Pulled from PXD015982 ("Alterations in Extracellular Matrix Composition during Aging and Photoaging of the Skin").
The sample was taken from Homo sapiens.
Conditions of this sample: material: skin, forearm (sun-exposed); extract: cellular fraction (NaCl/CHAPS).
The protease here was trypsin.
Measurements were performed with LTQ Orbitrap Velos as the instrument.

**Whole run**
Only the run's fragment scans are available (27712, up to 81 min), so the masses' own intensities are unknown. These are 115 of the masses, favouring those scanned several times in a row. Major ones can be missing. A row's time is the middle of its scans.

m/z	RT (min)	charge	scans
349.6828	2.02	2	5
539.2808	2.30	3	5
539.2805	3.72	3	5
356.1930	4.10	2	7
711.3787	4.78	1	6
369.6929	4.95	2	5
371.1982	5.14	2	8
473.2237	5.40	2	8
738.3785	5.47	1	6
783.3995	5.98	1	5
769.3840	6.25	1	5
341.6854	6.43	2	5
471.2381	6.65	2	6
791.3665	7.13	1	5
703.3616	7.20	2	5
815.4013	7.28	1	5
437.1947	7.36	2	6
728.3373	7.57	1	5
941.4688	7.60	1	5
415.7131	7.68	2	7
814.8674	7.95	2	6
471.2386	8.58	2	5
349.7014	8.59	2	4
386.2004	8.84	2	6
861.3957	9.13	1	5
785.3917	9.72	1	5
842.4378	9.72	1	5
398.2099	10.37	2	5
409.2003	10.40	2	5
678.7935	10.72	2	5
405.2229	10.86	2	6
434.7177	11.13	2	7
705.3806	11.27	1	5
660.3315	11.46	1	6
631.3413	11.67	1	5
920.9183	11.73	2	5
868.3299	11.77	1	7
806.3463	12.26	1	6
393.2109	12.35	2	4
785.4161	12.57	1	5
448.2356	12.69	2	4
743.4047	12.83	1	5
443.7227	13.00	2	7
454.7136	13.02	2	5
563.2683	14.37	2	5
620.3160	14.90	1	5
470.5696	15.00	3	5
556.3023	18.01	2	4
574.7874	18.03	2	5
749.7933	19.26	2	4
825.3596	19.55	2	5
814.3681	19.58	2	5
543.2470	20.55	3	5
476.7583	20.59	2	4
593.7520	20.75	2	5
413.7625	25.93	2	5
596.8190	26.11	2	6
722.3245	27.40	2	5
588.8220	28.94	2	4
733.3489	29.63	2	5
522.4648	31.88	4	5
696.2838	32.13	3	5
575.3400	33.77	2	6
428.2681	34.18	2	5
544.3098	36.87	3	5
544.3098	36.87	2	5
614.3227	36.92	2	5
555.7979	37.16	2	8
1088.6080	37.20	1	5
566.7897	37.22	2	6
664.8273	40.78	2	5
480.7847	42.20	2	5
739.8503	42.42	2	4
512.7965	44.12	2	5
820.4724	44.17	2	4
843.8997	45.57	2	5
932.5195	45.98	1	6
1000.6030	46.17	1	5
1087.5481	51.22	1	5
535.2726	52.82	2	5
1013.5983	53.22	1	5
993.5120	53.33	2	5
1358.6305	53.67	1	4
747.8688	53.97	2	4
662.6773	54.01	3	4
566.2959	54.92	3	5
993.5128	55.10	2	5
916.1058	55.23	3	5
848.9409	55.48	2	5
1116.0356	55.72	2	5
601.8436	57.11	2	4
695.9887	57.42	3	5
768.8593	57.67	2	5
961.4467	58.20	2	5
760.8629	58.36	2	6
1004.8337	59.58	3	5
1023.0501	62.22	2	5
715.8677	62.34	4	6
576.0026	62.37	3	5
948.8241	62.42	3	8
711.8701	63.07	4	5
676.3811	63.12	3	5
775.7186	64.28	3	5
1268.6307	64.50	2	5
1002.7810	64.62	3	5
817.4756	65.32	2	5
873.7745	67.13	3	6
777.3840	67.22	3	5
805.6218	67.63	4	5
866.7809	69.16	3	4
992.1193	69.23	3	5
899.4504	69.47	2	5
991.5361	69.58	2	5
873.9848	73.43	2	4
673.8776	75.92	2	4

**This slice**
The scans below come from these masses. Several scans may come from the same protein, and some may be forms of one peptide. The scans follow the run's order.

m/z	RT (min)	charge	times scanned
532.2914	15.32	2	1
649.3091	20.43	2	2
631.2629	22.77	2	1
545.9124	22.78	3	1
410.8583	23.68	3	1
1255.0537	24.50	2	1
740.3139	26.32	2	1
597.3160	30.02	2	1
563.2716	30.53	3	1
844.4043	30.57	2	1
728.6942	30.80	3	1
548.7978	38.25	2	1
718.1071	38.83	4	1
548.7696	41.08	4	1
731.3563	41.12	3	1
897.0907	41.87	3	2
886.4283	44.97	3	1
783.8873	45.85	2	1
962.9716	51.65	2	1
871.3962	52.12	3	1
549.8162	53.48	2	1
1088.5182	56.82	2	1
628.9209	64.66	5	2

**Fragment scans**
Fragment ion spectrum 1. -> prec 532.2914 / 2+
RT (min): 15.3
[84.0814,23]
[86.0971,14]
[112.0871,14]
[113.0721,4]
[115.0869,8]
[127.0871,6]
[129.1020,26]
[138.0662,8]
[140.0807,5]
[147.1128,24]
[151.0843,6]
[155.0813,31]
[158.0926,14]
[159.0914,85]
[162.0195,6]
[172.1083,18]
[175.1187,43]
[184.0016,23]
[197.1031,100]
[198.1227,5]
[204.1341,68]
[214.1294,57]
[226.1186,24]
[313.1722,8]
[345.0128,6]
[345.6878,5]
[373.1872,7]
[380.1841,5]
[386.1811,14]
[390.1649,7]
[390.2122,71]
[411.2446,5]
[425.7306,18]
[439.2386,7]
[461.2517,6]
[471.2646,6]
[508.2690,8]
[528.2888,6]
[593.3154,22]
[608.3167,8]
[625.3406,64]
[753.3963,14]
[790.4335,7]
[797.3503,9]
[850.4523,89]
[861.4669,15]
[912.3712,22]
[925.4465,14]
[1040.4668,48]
Suggested sequence: GRPGAPGPAGAR
How sure: 99%
From: Collagen alpha-1(I) chain (COL1A1, P02452)
Peak annotations: 197.1031 is b2-NH3, 850.4523 is y10, 625.3406 is y7, 214.1294 is b2, 175.1187 is y1, 155.0813 is int. PG, 226.1186 is int. PGA, 593.3154 is b7, 425.7306 is y10++, 112.0871 is Imm-R-NH3, 753.3963 is y9, 158.0926 is y1-NH3, 608.3167 is y7-NH3, 313.1722 is y7++, 439.2386 is b5, 528.2888 is y6, 471.2646 is y5, 127.0871 is int. PG-CO, 411.2446 is a5, 345.6878 is b8++

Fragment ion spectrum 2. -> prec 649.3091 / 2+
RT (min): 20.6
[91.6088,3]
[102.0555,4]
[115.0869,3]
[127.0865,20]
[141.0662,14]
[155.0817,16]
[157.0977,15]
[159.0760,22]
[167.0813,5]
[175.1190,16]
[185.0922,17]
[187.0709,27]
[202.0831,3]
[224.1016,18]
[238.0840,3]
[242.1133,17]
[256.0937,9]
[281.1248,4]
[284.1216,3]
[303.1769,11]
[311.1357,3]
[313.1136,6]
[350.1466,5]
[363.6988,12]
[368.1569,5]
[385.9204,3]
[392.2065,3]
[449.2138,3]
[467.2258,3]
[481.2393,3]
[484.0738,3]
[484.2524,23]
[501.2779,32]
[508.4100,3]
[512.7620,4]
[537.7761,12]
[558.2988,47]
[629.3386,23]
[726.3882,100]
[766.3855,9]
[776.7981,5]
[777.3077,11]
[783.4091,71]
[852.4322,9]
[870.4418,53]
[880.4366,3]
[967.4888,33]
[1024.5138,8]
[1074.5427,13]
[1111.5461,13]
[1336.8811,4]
Suggested sequence: GESGPSGPAGPTGAR
How sure: 99%
From: Collagen alpha-1(I) chain (COL1A1, P02452)
Peak annotations: 726.3882 is y8, 783.4091 is y9, 870.4418 is y10, 558.2988 is y6, 967.4888 is y11, 501.2779 is y5, 187.0709 is b2, 484.2524 is y11++, 629.3386 is y7, 159.0760 is a2, 127.0865 is int. GP-CO, 224.1016 is int. SGP-H2O, 242.1133 is int. SGP, 185.0922 is int. PS, 175.1190 is y1, 155.0817 is int. GP, 157.0977 is int. PS-CO, 1111.5461 is y13, 363.6988 is y8++, 303.1769 is y3, 766.3855 is y9-NH3, 256.0937 is b3-H2O, 852.4322 is y10-H2O, 1024.5138 is y12, 313.1136 is b4-H2O, 167.0813 is int. PS-H2O, 102.0555 is Imm-E, 512.7620 is y12++, 467.2258 is int. PSGPAG, 392.2065 is y9++, 481.2393 is int. PAGPTG

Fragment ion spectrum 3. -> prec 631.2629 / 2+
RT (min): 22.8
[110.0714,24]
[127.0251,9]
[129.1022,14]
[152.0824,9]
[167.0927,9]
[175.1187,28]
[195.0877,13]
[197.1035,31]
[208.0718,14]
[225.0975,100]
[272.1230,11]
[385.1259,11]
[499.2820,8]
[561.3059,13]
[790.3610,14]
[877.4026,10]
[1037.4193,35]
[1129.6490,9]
Suggested sequence: SHC[Carbamidomethyl]SPNPC[Carbamidomethyl]FR
How sure: 90%
From: Thrombospondin-3 (THBS3, P49746)
Peak annotations: 225.0975 is b2, 1037.4193 is y8, 197.1035 is a2, 175.1187 is y1, 110.0714 is Imm-H, 790.3610 is y6, 385.1259 is b3, 877.4026 is y7

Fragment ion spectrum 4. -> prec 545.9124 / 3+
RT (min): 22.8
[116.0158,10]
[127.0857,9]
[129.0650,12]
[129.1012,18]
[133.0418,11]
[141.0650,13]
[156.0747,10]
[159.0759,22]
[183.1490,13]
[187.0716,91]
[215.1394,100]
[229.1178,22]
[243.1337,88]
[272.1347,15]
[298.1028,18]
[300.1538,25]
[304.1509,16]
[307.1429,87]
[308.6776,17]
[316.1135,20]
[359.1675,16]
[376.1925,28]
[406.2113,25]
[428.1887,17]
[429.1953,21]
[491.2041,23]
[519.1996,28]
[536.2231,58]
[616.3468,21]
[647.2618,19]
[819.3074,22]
Suggested sequence: RDSC[Carbamidomethyl]QGDSGGPLVC[Carbamidomethyl]K
How sure: 99%
From: Tryptase beta-2 (TPSB2, P20231) (or a close relative)
Peak annotations: 307.1429 is y2, 519.1996 is b4, 406.2113 is y3, 491.2041 is a4, 819.3074 is b7, 616.3468 is y5, 647.2618 is b5, 129.1012 is y1-H2O, 308.6776 is y5++, 359.1675 is b3, 272.1347 is b2, 133.0418 is Imm-C(cam)

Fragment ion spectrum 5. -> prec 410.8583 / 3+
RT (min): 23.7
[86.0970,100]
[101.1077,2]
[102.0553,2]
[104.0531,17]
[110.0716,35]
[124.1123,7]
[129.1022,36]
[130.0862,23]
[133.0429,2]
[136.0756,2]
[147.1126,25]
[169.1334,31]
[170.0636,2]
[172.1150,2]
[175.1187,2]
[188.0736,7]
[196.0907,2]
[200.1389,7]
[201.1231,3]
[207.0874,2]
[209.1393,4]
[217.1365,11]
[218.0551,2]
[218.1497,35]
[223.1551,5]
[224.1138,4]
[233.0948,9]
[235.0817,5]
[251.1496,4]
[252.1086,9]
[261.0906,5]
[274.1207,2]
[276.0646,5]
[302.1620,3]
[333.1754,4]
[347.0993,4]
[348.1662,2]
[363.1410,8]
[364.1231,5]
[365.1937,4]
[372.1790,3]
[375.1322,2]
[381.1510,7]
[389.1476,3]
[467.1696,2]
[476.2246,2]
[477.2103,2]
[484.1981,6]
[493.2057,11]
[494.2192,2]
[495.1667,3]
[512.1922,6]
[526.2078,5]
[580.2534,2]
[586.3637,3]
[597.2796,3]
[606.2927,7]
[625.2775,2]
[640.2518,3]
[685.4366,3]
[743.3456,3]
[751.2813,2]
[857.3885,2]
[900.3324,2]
Suggested sequence: IMENHIC[Carbamidomethyl]DAK
How sure: 99%
From: Tryptase beta-2 (TPSB2, P20231) (or a close relative)
Peak annotations: 86.0970 is Imm-L/I, 129.1022 is y1-H2O, 218.1497 is y2, 110.0716 is Imm-H, 147.1126 is y1, 130.0862 is y1-NH3, 104.0531 is Imm-M, 493.2057 is y4, 217.1365 is a2, 252.1086 is int. NH, 233.0948 is int. ME-CO, 363.1410 is int. ENH-H2O, 381.1510 is int. ENH, 200.1389 is y2-H2O, 606.2927 is y5, 512.1922 is int. MENH, 261.0906 is int. ME, 526.2078 is int. HIC[Carbamidomethyl]D, 223.1551 is int. HI-CO, 276.0646 is int. C[Carbamidomethyl]D, 251.1496 is int. HI, 333.1754 is y3, 224.1138 is int. NH-CO, 347.0993 is int. C[Carbamidomethyl]DA, 365.1937 is int. NHI, 389.1476 is int. IC[Carbamidomethyl]D, 743.3456 is y6, 201.1231 is y2-NH3, 597.2796 is a5, 372.1790 is y6++, 625.2775 is b5, 102.0553 is Imm-E, 274.1207 is int. IC[Carbamidomethyl], 101.1077 is Imm-K, 133.0429 is Imm-C(cam), 857.3885 is y7, 375.1322 is int. MEN

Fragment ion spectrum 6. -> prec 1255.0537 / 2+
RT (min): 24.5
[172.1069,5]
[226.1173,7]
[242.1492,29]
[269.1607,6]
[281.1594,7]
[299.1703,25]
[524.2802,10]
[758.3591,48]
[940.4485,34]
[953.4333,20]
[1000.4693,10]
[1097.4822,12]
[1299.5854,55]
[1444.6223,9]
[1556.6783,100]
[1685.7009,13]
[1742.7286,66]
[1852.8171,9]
Suggested sequence: GDAGPAGP[Oxidation]KGEP[Oxidation]GSP[Oxidation]GENGAP[Oxidation]GQMGPR
How sure: 15%
Not ruled out: GDAGP[Oxidation]AGPKGEP[Oxidation]GSP[Oxidation]GENGAP[Oxidation]GQMGPR [15%]; other [70%]
The site of the modification is ambiguous.
From: Collagen alpha-1(I) chain (COL1A1, P02452), if the peptide is right
Peak annotations under the best match: 1556.6783 is y16, 1742.7286 is y18, 1299.5854 is y13, 758.3591 is y7, 242.1492 is int. P[Oxidation]K, 299.1703 is int. GP[Oxidation]K, 953.4333 is b11, 1685.7009 is y17, 524.2802 is int. PAGP[Oxidation]KG, 1000.4693 is y10, 1852.8171 is y19-H2O, 226.1173 is int. AGP

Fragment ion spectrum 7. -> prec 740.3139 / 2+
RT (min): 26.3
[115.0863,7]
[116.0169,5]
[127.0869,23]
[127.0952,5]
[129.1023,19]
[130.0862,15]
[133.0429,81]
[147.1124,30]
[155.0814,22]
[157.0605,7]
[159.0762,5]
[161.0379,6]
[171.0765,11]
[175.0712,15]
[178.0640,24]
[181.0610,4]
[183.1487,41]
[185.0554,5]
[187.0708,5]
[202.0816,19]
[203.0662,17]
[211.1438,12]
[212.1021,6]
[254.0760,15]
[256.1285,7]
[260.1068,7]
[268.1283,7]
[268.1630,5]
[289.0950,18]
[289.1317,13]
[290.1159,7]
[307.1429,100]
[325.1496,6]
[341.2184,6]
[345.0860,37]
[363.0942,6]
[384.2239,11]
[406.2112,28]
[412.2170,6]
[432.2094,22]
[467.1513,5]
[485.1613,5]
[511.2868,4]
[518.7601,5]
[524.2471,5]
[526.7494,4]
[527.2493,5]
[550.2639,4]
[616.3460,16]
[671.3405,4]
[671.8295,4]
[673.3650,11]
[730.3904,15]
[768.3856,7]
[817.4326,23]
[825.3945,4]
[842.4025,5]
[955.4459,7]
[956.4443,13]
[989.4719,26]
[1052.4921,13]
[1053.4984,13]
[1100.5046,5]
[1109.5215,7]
Compared with scan 4, the neutral mass is about 156.10 Da lighter. The peaks in common include scan 4's y2, y3 and y5. Shifted by that mass: that scan's b3 to 203.0662 (b2 here), b4 to 363.0942 (b3 here).
Suggested sequence: DSC[Carbamidomethyl]QGDSGGPLVC[Carbamidomethyl]K
How sure: 99%
From: Tryptase beta-2 (TPSB2, P20231) (or a close relative)
Peak annotations: 307.1429 is y2, 133.0429 is Imm-C(cam), 183.1487 is int. PL-CO, 345.0860 is b3-H2O, 147.1124 is y1, 406.2112 is y3, 989.4719 is y10, 127.0869 is int. GP-CO, 155.0814 is int. GP, 202.0816 is int. SGG, 129.1023 is y1-H2O, 289.0950 is int. C[Carbamidomethyl]Q, 203.0662 is b2, 616.3460 is y5, 175.0712 is a2, 130.0862 is y1-NH3, 730.3904 is y7, 289.1317 is y2-H2O, 211.1438 is int. PL, 673.3650 is y6, 290.1159 is y2-NH3, 260.1068 is int. VC[Carbamidomethyl], 212.1021 is int. GGP, 363.0942 is b3, 1100.5046 is y11-NH3, 185.0554 is b2-H2O, 268.1630 is int. GPL, 550.2639 is y11-H2O++

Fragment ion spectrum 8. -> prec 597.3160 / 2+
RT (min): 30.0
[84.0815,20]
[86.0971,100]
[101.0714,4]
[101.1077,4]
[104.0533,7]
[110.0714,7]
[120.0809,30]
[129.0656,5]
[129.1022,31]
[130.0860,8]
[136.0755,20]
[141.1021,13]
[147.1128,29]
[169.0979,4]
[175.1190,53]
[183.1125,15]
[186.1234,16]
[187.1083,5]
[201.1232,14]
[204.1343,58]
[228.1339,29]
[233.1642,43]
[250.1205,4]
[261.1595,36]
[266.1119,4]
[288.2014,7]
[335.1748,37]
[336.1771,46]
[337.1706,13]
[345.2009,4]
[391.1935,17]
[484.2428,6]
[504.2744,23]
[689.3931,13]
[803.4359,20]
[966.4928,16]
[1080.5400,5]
Suggested sequence: LNYNK[Carbamidomethyl]LTDR
How sure: 90%
From: Prolargin (PRELP, P51888)
Peak annotations: 86.0971 is Imm-L/I, 175.1190 is y1, 228.1339 is b2, 504.2744 is y4, 136.0755 is Imm-Y, 803.4359 is b6, 391.1935 is b3, 966.4928 is y7, 337.1706 is b5-NH3++, 689.3931 is y5, 1080.5400 is y8, 345.2009 is y5++

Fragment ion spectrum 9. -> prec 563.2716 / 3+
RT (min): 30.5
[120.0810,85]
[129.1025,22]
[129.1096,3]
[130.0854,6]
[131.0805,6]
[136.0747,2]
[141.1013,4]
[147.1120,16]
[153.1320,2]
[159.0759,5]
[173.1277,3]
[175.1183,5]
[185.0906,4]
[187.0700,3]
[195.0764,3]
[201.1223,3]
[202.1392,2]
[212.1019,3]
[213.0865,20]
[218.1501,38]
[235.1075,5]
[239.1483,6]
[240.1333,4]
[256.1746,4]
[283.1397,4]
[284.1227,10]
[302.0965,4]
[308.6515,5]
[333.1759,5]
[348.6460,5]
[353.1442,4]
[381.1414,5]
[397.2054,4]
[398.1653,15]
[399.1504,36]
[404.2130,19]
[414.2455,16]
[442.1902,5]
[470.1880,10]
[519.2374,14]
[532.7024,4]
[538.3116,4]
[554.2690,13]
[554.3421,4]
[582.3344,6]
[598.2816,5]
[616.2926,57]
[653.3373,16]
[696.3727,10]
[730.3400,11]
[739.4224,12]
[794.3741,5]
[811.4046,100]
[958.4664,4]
Suggested sequence: GTVRPANDFNPDADAK
How sure: 99%
From: Annexin A6 (ANXA6, P08133)
Peak annotations: 811.4046 is b8, 120.0810 is Imm-F, 616.2926 is y6, 218.1501 is y2, 399.1504 is int. PDAD, 129.1025 is y1-H2O, 213.0865 is int. PD, 404.2130 is y4, 414.2455 is b4, 147.1120 is y1, 398.1653 is int. PAND, 519.2374 is y5, 730.3400 is y7, 284.1227 is int. PDA, 470.1880 is int. PDADA, 696.3727 is b7, 131.0805 is a2, 582.3344 is b6, 130.0854 is y1-NH3, 794.3741 is b8-NH3, 333.1759 is y3, 598.2816 is y6-H2O, 159.0759 is b2, 308.6515 is y6++, 958.4664 is b9, 256.1746 is int. VR, 240.1333 is b3-H2O, 397.2054 is b8-H2O++, 185.0906 is int. PD-CO, 283.1397 is int. PAN, 302.0965 is int. DAD, 554.3421 is a6, 201.1223 is y2-NH3, 187.0700 is int. DA, 212.1019 is int. NP

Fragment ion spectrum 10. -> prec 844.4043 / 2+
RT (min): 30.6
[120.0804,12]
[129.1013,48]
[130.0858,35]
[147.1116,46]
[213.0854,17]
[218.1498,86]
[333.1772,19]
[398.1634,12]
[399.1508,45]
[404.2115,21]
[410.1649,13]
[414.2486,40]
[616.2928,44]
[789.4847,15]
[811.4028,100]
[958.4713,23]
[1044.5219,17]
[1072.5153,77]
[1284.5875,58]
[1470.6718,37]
The same neutral mass as scan 9, at another charge and at about the same time. Recurring here: that scan's b4, b8, b9, y1, y2, y3, y4 and y6.
Suggested sequence: GTVRPANDFNPDADAK
How sure: 99%
From: Annexin A6 (ANXA6, P08133)
Peak annotations: 811.4028 is b8, 218.1498 is y2, 1072.5153 is b10, 1284.5875 is b12, 129.1013 is y1-H2O, 147.1116 is y1, 399.1508 is int. PDAD, 616.2928 is y6, 414.2486 is b4, 1470.6718 is b14, 130.0858 is y1-NH3, 958.4713 is b9, 404.2115 is y4, 333.1772 is y3, 1044.5219 is a10, 213.0854 is int. PD, 398.1634 is int. PAND, 120.0804 is Imm-F

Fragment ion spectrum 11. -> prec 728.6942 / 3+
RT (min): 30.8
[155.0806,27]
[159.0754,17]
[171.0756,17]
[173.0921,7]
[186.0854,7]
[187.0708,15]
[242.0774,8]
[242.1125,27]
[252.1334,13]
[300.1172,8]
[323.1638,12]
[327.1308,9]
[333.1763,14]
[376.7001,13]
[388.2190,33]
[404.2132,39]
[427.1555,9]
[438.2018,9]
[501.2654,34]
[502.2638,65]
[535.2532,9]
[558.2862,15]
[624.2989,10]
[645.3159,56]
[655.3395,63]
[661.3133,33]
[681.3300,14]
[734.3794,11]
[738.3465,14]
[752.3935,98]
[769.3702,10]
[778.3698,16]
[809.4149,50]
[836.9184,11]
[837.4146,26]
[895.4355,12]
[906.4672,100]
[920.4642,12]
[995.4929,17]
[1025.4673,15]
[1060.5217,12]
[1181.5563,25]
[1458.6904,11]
Suggested sequence: GETGPAGRP[Oxidation]GEVGPPGPPGPAGEK
How sure: 70%
Not ruled out: GETGP[Oxidation]AGRPGEVGPPGPPGPAGEK [5%]; other [25%]
The site of the modification is ambiguous.
From: Collagen alpha-1(I) chain (COL1A1, P02452), if the peptide is right
Peak annotations under the best match: 906.4672 is y10, 752.3935 is y8, 502.2638 is y11++, 655.3395 is y7, 809.4149 is y9, 404.2132 is y4, 501.2654 is y5, 155.0806 is int. GP, 1181.5563 is b13, 159.0754 is a2, 171.0756 is int. P[Oxidation]G, 1025.4673 is b11, 558.2862 is y6, 187.0708 is b2, 333.1763 is y3, 376.7001 is y8++, 252.1334 is int. GPP, 920.4642 is y20++, 734.3794 is y8-H2O, 327.1308 is b4-H2O, 300.1172 is int. P[Oxidation]GE

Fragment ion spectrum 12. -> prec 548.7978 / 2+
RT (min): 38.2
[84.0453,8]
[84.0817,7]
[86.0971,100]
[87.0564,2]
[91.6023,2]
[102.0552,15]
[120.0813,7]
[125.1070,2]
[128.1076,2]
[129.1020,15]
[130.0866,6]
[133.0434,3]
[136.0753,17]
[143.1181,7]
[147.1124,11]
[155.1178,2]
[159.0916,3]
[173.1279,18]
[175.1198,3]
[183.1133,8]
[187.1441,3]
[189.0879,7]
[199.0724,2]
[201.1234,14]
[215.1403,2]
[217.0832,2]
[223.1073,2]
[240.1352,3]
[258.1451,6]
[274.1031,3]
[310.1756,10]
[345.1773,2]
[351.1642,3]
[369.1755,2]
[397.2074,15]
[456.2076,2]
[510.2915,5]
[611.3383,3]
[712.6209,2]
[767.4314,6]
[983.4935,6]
Suggested sequence: LSEGVTISYK
How sure: 99%
From: Integrin beta-1 (ITGB1, P05556)
Peak annotations: 86.0971 is Imm-L/I, 173.1279 is a2, 136.0753 is Imm-Y, 397.2074 is y3, 102.0552 is Imm-E, 129.1020 is y1-H2O, 201.1234 is b2, 147.1124 is y1, 310.1756 is y2, 84.0453 is Imm-E-H2O, 183.1133 is b2-H2O, 84.0817 is Imm-K-NH3, 189.0879 is int. SE-CO, 983.4935 is y9, 767.4314 is y7, 130.0866 is y1-NH3, 258.1451 is int. GVT, 510.2915 is y4, 187.1441 is int. TI-CO, 611.3383 is y5, 240.1352 is int. GVT-H2O, 274.1031 is int. SEG, 217.0832 is int. SE, 215.1403 is int. TI, 369.1755 is b4-H2O, 199.0724 is int. SE-H2O

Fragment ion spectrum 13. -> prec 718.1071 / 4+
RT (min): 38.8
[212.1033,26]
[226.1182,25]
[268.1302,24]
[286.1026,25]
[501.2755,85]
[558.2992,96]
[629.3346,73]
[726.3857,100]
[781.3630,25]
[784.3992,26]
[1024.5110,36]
Suggested sequence: GLTGPIGPP[Oxidation]GPAGAP[Oxidation]GDKGESGPSGPAGPTGAR
How sure: 30%
Not ruled out: other [70%]
From: Collagen alpha-1(I) chain (COL1A1, P02452), if the peptide is right
Peak annotations: 726.3857 is y8, 558.2992 is y6, 501.2755 is y5, 629.3346 is y7, 1024.5110 is y12, 286.1026 is int. P[Oxidation]GD, 226.1182 is int. GPA, 268.1302 is int. GPP[Oxidation]

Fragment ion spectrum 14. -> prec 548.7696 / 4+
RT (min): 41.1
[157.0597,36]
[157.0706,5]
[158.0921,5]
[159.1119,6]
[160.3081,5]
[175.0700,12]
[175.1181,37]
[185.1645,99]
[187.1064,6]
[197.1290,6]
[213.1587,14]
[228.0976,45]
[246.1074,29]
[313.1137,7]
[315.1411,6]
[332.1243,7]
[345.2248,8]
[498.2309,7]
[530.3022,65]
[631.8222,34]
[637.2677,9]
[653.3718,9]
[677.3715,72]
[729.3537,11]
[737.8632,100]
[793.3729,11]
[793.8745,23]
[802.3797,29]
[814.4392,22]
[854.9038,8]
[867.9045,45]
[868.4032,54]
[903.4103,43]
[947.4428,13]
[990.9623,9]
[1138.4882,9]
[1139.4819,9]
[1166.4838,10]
Suggested sequence: IVSSAMEPDREYHFGQAVR
How sure: 99%
From: Complement factor H (CFH, P08603)
Peak annotations: 737.8632 is y12++, 185.1645 is a2, 677.3715 is y6, 530.3022 is y5, 868.4032 is y14++ isotope, 228.0976 is int. SSA-H2O, 867.9045 is y14++, 903.4103 is y15++, 175.1181 is y1, 157.0597 is int. SS-H2O, 631.8222 is y10++, 802.3797 is y13++, 246.1074 is int. SSA, 793.8745 is y13-NH3++, 814.4392 is y7, 213.1587 is b2, 175.0700 is int. SS, 793.3729 is y13-H2O++, 729.3537 is y12-NH3++, 345.2248 is y3, 498.2309 is int. EPDR, 332.1243 is int. AME, 159.1119 is int. VS-CO, 187.1064 is int. VS, 158.0921 is y1-NH3

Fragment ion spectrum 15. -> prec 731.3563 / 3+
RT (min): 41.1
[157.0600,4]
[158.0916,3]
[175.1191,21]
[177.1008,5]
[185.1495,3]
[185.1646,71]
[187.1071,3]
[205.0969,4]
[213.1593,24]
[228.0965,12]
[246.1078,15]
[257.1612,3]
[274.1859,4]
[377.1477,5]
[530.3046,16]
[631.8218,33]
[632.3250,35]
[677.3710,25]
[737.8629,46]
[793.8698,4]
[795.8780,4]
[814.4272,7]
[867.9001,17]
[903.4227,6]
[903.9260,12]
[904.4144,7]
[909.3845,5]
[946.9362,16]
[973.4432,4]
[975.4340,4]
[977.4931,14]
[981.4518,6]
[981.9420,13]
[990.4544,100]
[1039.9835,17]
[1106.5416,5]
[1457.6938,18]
Same neutral mass as scan 14, at another charge and at about the same time. Shared peaks include that scan's y1, y5, y6, y7, y10++, y12++, y14++ and y15++.
Suggested sequence: IVSSAMEPDREYHFGQAVR
How sure: 99%
From: Complement factor H (CFH, P08603)
Peak annotations: 990.4544 is y17++, 185.1646 is a2, 737.8629 is y12++, 632.3250 is y10++ isotope, 631.8218 is y10++, 677.3710 is y6, 213.1593 is b2, 175.1191 is y1, 1457.6938 is y12-NH3, 1039.9835 is y18++, 867.9001 is y14++, 530.3046 is y5, 946.9362 is y16++, 246.1078 is int. SSA, 977.4931 is y8, 981.9420 is y17-NH3++, 228.0965 is int. SSA-H2O, 903.9260 is y15++ isotope, 814.4272 is y7, 903.4227 is y15++, 981.4518 is y17-H2O++, 177.1008 is int. FG-CO, 1106.5416 is y9, 377.1477 is int. SSAM, 793.8698 is y13-NH3++, 205.0969 is int. FG, 274.1859 is y2, 257.1612 is y2-NH3, 187.1071 is int. VS, 158.0916 is y1-NH3

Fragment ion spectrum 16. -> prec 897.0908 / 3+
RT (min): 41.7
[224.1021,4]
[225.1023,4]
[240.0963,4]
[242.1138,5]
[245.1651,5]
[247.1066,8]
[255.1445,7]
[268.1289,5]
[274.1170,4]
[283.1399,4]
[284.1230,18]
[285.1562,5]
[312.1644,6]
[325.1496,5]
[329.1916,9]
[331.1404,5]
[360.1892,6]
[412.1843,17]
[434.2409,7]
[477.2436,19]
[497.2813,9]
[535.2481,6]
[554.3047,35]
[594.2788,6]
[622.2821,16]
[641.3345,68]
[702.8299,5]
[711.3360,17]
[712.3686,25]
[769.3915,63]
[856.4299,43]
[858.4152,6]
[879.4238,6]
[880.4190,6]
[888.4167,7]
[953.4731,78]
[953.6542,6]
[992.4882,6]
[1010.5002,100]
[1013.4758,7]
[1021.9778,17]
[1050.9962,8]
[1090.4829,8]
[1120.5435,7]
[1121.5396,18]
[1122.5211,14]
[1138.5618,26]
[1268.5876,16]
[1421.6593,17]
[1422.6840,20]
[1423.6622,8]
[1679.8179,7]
Suggested sequence: GFSGLQGPP[Oxidation]GPP[Oxidation]GSPGEQGPSGASGPAGPR
How sure: 30%
Not ruled out: other [70%]
From: Collagen alpha-1(I) chain (COL1A1, P02452), if the peptide is right
Peak annotations: 1010.5002 is y12, 953.4731 is y11, 641.3345 is y7, 769.3915 is y9, 856.4299 is y10, 554.3047 is y6, 1138.5618 is y13, 712.3686 is y8, 1422.6840 is b16, 477.2436 is y11++, 1121.5396 is y13-NH3, 284.1230 is int. PGE, 412.1843 is int. PGEQ, 711.3360 is y16++, 1421.6593 is y16, 1021.9778 is y23++, 1268.5876 is b14, 329.1916 is y3, 497.2813 is y5, 1120.5435 is y13-H2O, 255.1445 is y2-NH3, 1013.4758 is y23-NH3++, 888.4167 is y20++, 312.1644 is y3-NH3, 992.4882 is y12-H2O, 879.4238 is y20-H2O++, 535.2481 is int. PP[Oxidation]GPP[Oxidation]G, 702.8299 is y16-NH3++, 331.1404 is b4-H2O, 325.1496 is int. GPP[Oxidation]G, 268.1289 is int. GPP[Oxidation], 242.1138 is int. GSP, 224.1021 is int. GSP-H2O, 283.1399 is int. QGP, 274.1170 is b3-H2O

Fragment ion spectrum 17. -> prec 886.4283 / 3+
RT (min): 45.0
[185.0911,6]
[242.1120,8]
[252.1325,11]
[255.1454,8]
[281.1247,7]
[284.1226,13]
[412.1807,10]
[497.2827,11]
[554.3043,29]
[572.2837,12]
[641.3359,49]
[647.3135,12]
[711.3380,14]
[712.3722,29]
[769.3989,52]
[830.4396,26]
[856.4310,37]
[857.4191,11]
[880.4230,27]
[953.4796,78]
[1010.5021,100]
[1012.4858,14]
Suggested sequence: GFSGLQGPPGPPGSPGEQGPSGASGPAGPR
How sure: 90%
From: Collagen alpha-1(I) chain (COL1A1, P02452)
Peak annotations: 1010.5021 is y12, 953.4796 is y11, 769.3989 is y9, 641.3359 is y7, 856.4310 is y10, 712.3722 is y8, 554.3043 is y6, 880.4230 is y20++, 711.3380 is y16++, 284.1226 is int. PGE, 647.3135 is b7, 572.2837 is b6-H2O, 497.2827 is y5, 252.1325 is int. GPP, 412.1807 is int. PGEQ, 255.1454 is y2-NH3, 242.1120 is int. PGS, 185.0911 is int. SP

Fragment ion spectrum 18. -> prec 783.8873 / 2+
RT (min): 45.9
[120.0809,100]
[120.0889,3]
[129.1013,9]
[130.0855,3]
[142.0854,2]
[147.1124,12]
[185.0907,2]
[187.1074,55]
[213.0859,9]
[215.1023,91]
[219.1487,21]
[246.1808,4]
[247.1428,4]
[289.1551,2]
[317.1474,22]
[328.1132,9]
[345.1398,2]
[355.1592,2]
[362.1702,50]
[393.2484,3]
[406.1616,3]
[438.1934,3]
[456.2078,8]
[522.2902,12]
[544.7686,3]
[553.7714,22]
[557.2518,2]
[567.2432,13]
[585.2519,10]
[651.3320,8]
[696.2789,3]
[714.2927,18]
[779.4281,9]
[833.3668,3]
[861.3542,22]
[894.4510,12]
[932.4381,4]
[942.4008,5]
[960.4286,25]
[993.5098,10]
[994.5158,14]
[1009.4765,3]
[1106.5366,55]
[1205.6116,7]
Suggested sequence: DVFVPDDKQ[Deamidated]EFVK
How sure: 98%
From: Myosin-7 (MYH7, P12883)
Peak annotations: 120.0809 is Imm-F, 215.1023 is b2, 187.1074 is a2, 1106.5366 is y9, 362.1702 is b3, 553.7714 is y9++, 219.1487 is int. VF-CO, 714.2927 is int. PDDKQ[Deamidated]E, 522.2902 is y4, 147.1124 is y1, 894.4510 is y7, 585.2519 is int. PDDKQ[Deamidated], 779.4281 is y6, 328.1132 is int. PDD, 213.0859 is int. PD, 129.1013 is y1-H2O, 456.2078 is int. PDDK, 651.3320 is y5, 1205.6116 is y10, 246.1808 is y2, 247.1428 is int. VF, 130.0855 is y1-NH3, 393.2484 is y3, 544.7686 is y9-H2O++, 1009.4765 is y8, 406.1616 is int. Q[Deamidated]EF, 185.0907 is int. PD-CO

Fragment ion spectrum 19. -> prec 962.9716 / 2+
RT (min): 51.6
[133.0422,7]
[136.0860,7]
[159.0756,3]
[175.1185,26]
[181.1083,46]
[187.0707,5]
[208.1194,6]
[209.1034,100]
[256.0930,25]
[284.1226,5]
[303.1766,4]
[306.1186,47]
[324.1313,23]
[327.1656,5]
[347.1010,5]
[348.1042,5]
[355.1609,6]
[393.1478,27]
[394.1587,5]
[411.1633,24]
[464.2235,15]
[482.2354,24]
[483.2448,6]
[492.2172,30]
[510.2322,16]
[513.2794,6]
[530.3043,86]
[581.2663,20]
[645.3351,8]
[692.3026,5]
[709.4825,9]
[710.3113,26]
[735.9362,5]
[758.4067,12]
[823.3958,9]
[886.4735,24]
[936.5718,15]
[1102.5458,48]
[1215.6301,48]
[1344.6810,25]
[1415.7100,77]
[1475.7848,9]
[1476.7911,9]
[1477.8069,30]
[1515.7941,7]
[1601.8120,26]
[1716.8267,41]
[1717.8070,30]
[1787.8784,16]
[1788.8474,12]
Suggested sequence: HADSVAELGE[Carbamidomethyl]QIDSLQR
How sure: 45%
Not ruled out: HADSVAELGEQID[Carbamidomethyl]SLQR [20%]; other [35%]
The site of the modification is ambiguous.
From: Myosin-4 (MYH4, Q9Y623), if the peptide is right
Peak annotations under the best match: 209.1034 is b2, 1415.7100 is y12, 1102.5458 is y9, 1215.6301 is y10, 306.1186 is b3-H2O, 181.1083 is a2, 1716.8267 is y15, 492.2172 is b5-H2O, 393.1478 is b4-H2O, 175.1185 is y1, 1601.8120 is y14, 710.3113 is b7, 1344.6810 is y11, 411.1633 is b4, 482.2354 is a5, 324.1313 is b3, 581.2663 is b6, 510.2322 is b5, 1787.8784 is y16, 823.3958 is b8, 692.3026 is b7-H2O, 187.0707 is int. AD, 303.1766 is y2, 159.0756 is int. AD-CO

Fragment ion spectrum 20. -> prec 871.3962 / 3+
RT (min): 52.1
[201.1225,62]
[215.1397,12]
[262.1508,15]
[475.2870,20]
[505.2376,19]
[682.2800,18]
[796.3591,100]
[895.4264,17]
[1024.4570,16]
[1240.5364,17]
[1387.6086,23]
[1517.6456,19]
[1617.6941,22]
Suggested sequence: SLLTEADAGHTEFTDEVYQNESR
How sure: 90%
From: Myoferlin (MYOF, Q9NZM1)
Peak annotations: 796.3591 is y6, 201.1225 is b2, 1387.6086 is y11, 1617.6941 is y13, 505.2376 is y4, 895.4264 is y7, 1240.5364 is y10, 1024.4570 is y8, 262.1508 is y2, 215.1397 is int. LT

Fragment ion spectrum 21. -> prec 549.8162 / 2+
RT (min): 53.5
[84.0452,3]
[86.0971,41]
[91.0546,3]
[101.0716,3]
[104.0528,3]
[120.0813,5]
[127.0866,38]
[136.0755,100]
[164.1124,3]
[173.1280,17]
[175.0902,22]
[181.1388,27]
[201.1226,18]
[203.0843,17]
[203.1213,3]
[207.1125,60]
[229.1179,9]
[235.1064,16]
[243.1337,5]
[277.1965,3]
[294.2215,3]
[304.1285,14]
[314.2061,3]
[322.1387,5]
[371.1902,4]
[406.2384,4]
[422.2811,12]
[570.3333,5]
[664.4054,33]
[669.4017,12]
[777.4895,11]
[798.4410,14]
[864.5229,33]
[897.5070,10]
Suggested sequence: FSSQELILR[Label:13C(6)]
How sure: 99%
From: Protein-glutamine gamma-glutamyltransferase E (TGM3, Q08188)
Peak annotations: 207.1125 is a2, 86.0971 is Imm-L/I, 864.5229 is y7, 181.1388 is y1, 235.1064 is b2, 304.1285 is b3-H2O, 777.4895 is y6, 120.0813 is Imm-F, 322.1387 is b3, 371.1902 is int. QEL, 277.1965 is y2-NH3, 84.0452 is Imm-E-H2O, 101.0716 is Imm-Q, 164.1124 is y1-NH3, 294.2215 is y2

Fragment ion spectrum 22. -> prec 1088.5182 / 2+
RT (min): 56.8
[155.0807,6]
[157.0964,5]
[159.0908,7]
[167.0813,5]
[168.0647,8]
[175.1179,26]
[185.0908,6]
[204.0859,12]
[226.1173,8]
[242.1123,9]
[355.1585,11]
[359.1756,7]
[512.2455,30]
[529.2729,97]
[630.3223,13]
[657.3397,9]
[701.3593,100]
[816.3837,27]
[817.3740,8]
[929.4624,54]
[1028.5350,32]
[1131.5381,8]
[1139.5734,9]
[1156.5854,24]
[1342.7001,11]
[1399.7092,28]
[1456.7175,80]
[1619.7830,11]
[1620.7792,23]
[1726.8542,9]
Suggested sequence: SDLGPSYGGWQVLDATPQER
How sure: 99%
From: Protein-glutamine gamma-glutamyltransferase E (TGM3, Q08188)
Peak annotations: 701.3593 is y6, 529.2729 is y4, 1456.7175 is y13, 929.4624 is y8, 1028.5350 is y9, 512.2455 is y4-NH3, 1399.7092 is y12, 816.3837 is y7, 175.1179 is y1, 1156.5854 is y10, 630.3223 is y5, 1619.7830 is y14, 355.1585 is b4-H2O, 242.1123 is int. GPS, 1139.5734 is y10-NH3, 226.1173 is int. PQ, 159.0908 is Imm-W, 155.0807 is int. GP, 185.0908 is int. PS, 167.0813 is int. PS-H2O, 157.0964 is int. PS-CO

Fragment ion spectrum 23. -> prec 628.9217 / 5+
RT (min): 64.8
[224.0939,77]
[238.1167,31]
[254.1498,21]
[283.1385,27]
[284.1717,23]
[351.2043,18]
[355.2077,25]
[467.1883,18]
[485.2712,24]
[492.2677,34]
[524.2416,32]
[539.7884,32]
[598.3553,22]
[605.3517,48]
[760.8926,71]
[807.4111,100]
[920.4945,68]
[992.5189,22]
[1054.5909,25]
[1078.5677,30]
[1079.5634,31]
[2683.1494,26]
Suggested sequence: KVADALTNAVAHVDDM[Oxidation]PNALSALSDLHAHK
How sure: 90%
From: Hemoglobin subunit alpha (HBA1, P69905) (or a close relative)
Peak annotations: 807.4111 is y7, 760.8926 is b15++, 920.4945 is y8, 605.3517 is y5, 492.2677 is y4, 539.7884 is y10++, 1079.5634 is y10 isotope, 1078.5677 is y10, 283.1385 is int. PNA, 1054.5909 is b11, 355.2077 is y3, 485.2712 is b5, 284.1717 is y2, 598.3553 is b6, 467.1883 is int. HVDD

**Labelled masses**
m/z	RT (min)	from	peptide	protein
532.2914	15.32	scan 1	GRPGAPGPAGAR	COL1A1
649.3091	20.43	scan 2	GESGPSGPAGPTGAR	COL1A1
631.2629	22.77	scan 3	SHC[Carbamidomethyl]SPNPC[Carbamidomethyl]FR	THBS3
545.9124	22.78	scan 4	RDSC[Carbamidomethyl]QGDSGGPLVC[Carbamidomethyl]K	TPSB2 (or a close relative)
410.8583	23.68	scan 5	IMENHIC[Carbamidomethyl]DAK	TPSB2 (or a close relative)
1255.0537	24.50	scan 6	GDAGPAGP[Oxidation]KGEP[Oxidation]GSP[Oxidation]GENGAP[Oxidation]GQMGPR (only a guess)	COL1A1, if the peptide is right
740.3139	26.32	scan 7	DSC[Carbamidomethyl]QGDSGGPLVC[Carbamidomethyl]K	TPSB2 (or a close relative)
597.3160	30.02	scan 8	LNYNK[Carbamidomethyl]LTDR	PRELP
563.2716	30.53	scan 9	GTVRPANDFNPDADAK	ANXA6
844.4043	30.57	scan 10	GTVRPANDFNPDADAK	ANXA6
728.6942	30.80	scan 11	GETGPAGRP[Oxidation]GEVGPPGPPGPAGEK (uncertain)	COL1A1, if the peptide is right
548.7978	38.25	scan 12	LSEGVTISYK	ITGB1
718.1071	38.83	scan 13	GLTGPIGPP[Oxidation]GPAGAP[Oxidation]GDKGESGPSGPAGPTGAR (only a guess)	COL1A1, if the peptide is right
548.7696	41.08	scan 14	IVSSAMEPDREYHFGQAVR	CFH
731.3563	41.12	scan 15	IVSSAMEPDREYHFGQAVR	CFH
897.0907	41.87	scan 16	GFSGLQGPP[Oxidation]GPP[Oxidation]GSPGEQGPSGASGPAGPR (only a guess)	COL1A1, if the peptide is right
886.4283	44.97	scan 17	GFSGLQGPPGPPGSPGEQGPSGASGPAGPR	COL1A1
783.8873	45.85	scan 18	DVFVPDDKQ[Deamidated]EFVK	MYH7
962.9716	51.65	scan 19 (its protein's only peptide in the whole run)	HADSVAELGE[Carbamidomethyl]QIDSLQR (only a guess)	MYH4, if the peptide is right (rests on one peptide)
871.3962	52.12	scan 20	SLLTEADAGHTEFTDEVYQNESR	MYOF
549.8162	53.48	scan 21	FSSQELILR[Label:13C(6)]	TGM3
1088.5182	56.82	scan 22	SDLGPSYGGWQVLDATPQER	TGM3
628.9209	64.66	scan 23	KVADALTNAVAHVDDM[Oxidation]PNALSALSDLHAHK	HBA1 (or a close relative)

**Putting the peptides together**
- Scans 1, 2 and 17: 3 peptides of Collagen alpha-1(I) chain (COL1A1, P02452). These scans cover residues 311-322, 782-796 and 1112-1141 of its 1464 residues. Scans 6, 11, 13 and 16 may belong here too.
- Scans 4, 5 and 7: 3 peptides of Tryptase beta-2 (TPSB2, P20231). These scans cover residues 182-191 and 217-231 of its 275 residues. Each could also come from a close relative.
- Scans 21 and 22: 2 peptides of Protein-glutamine gamma-glutamyltransferase E (TGM3, Q08188). These scans cover residues 25-33 and 341-360 of its 693 residues.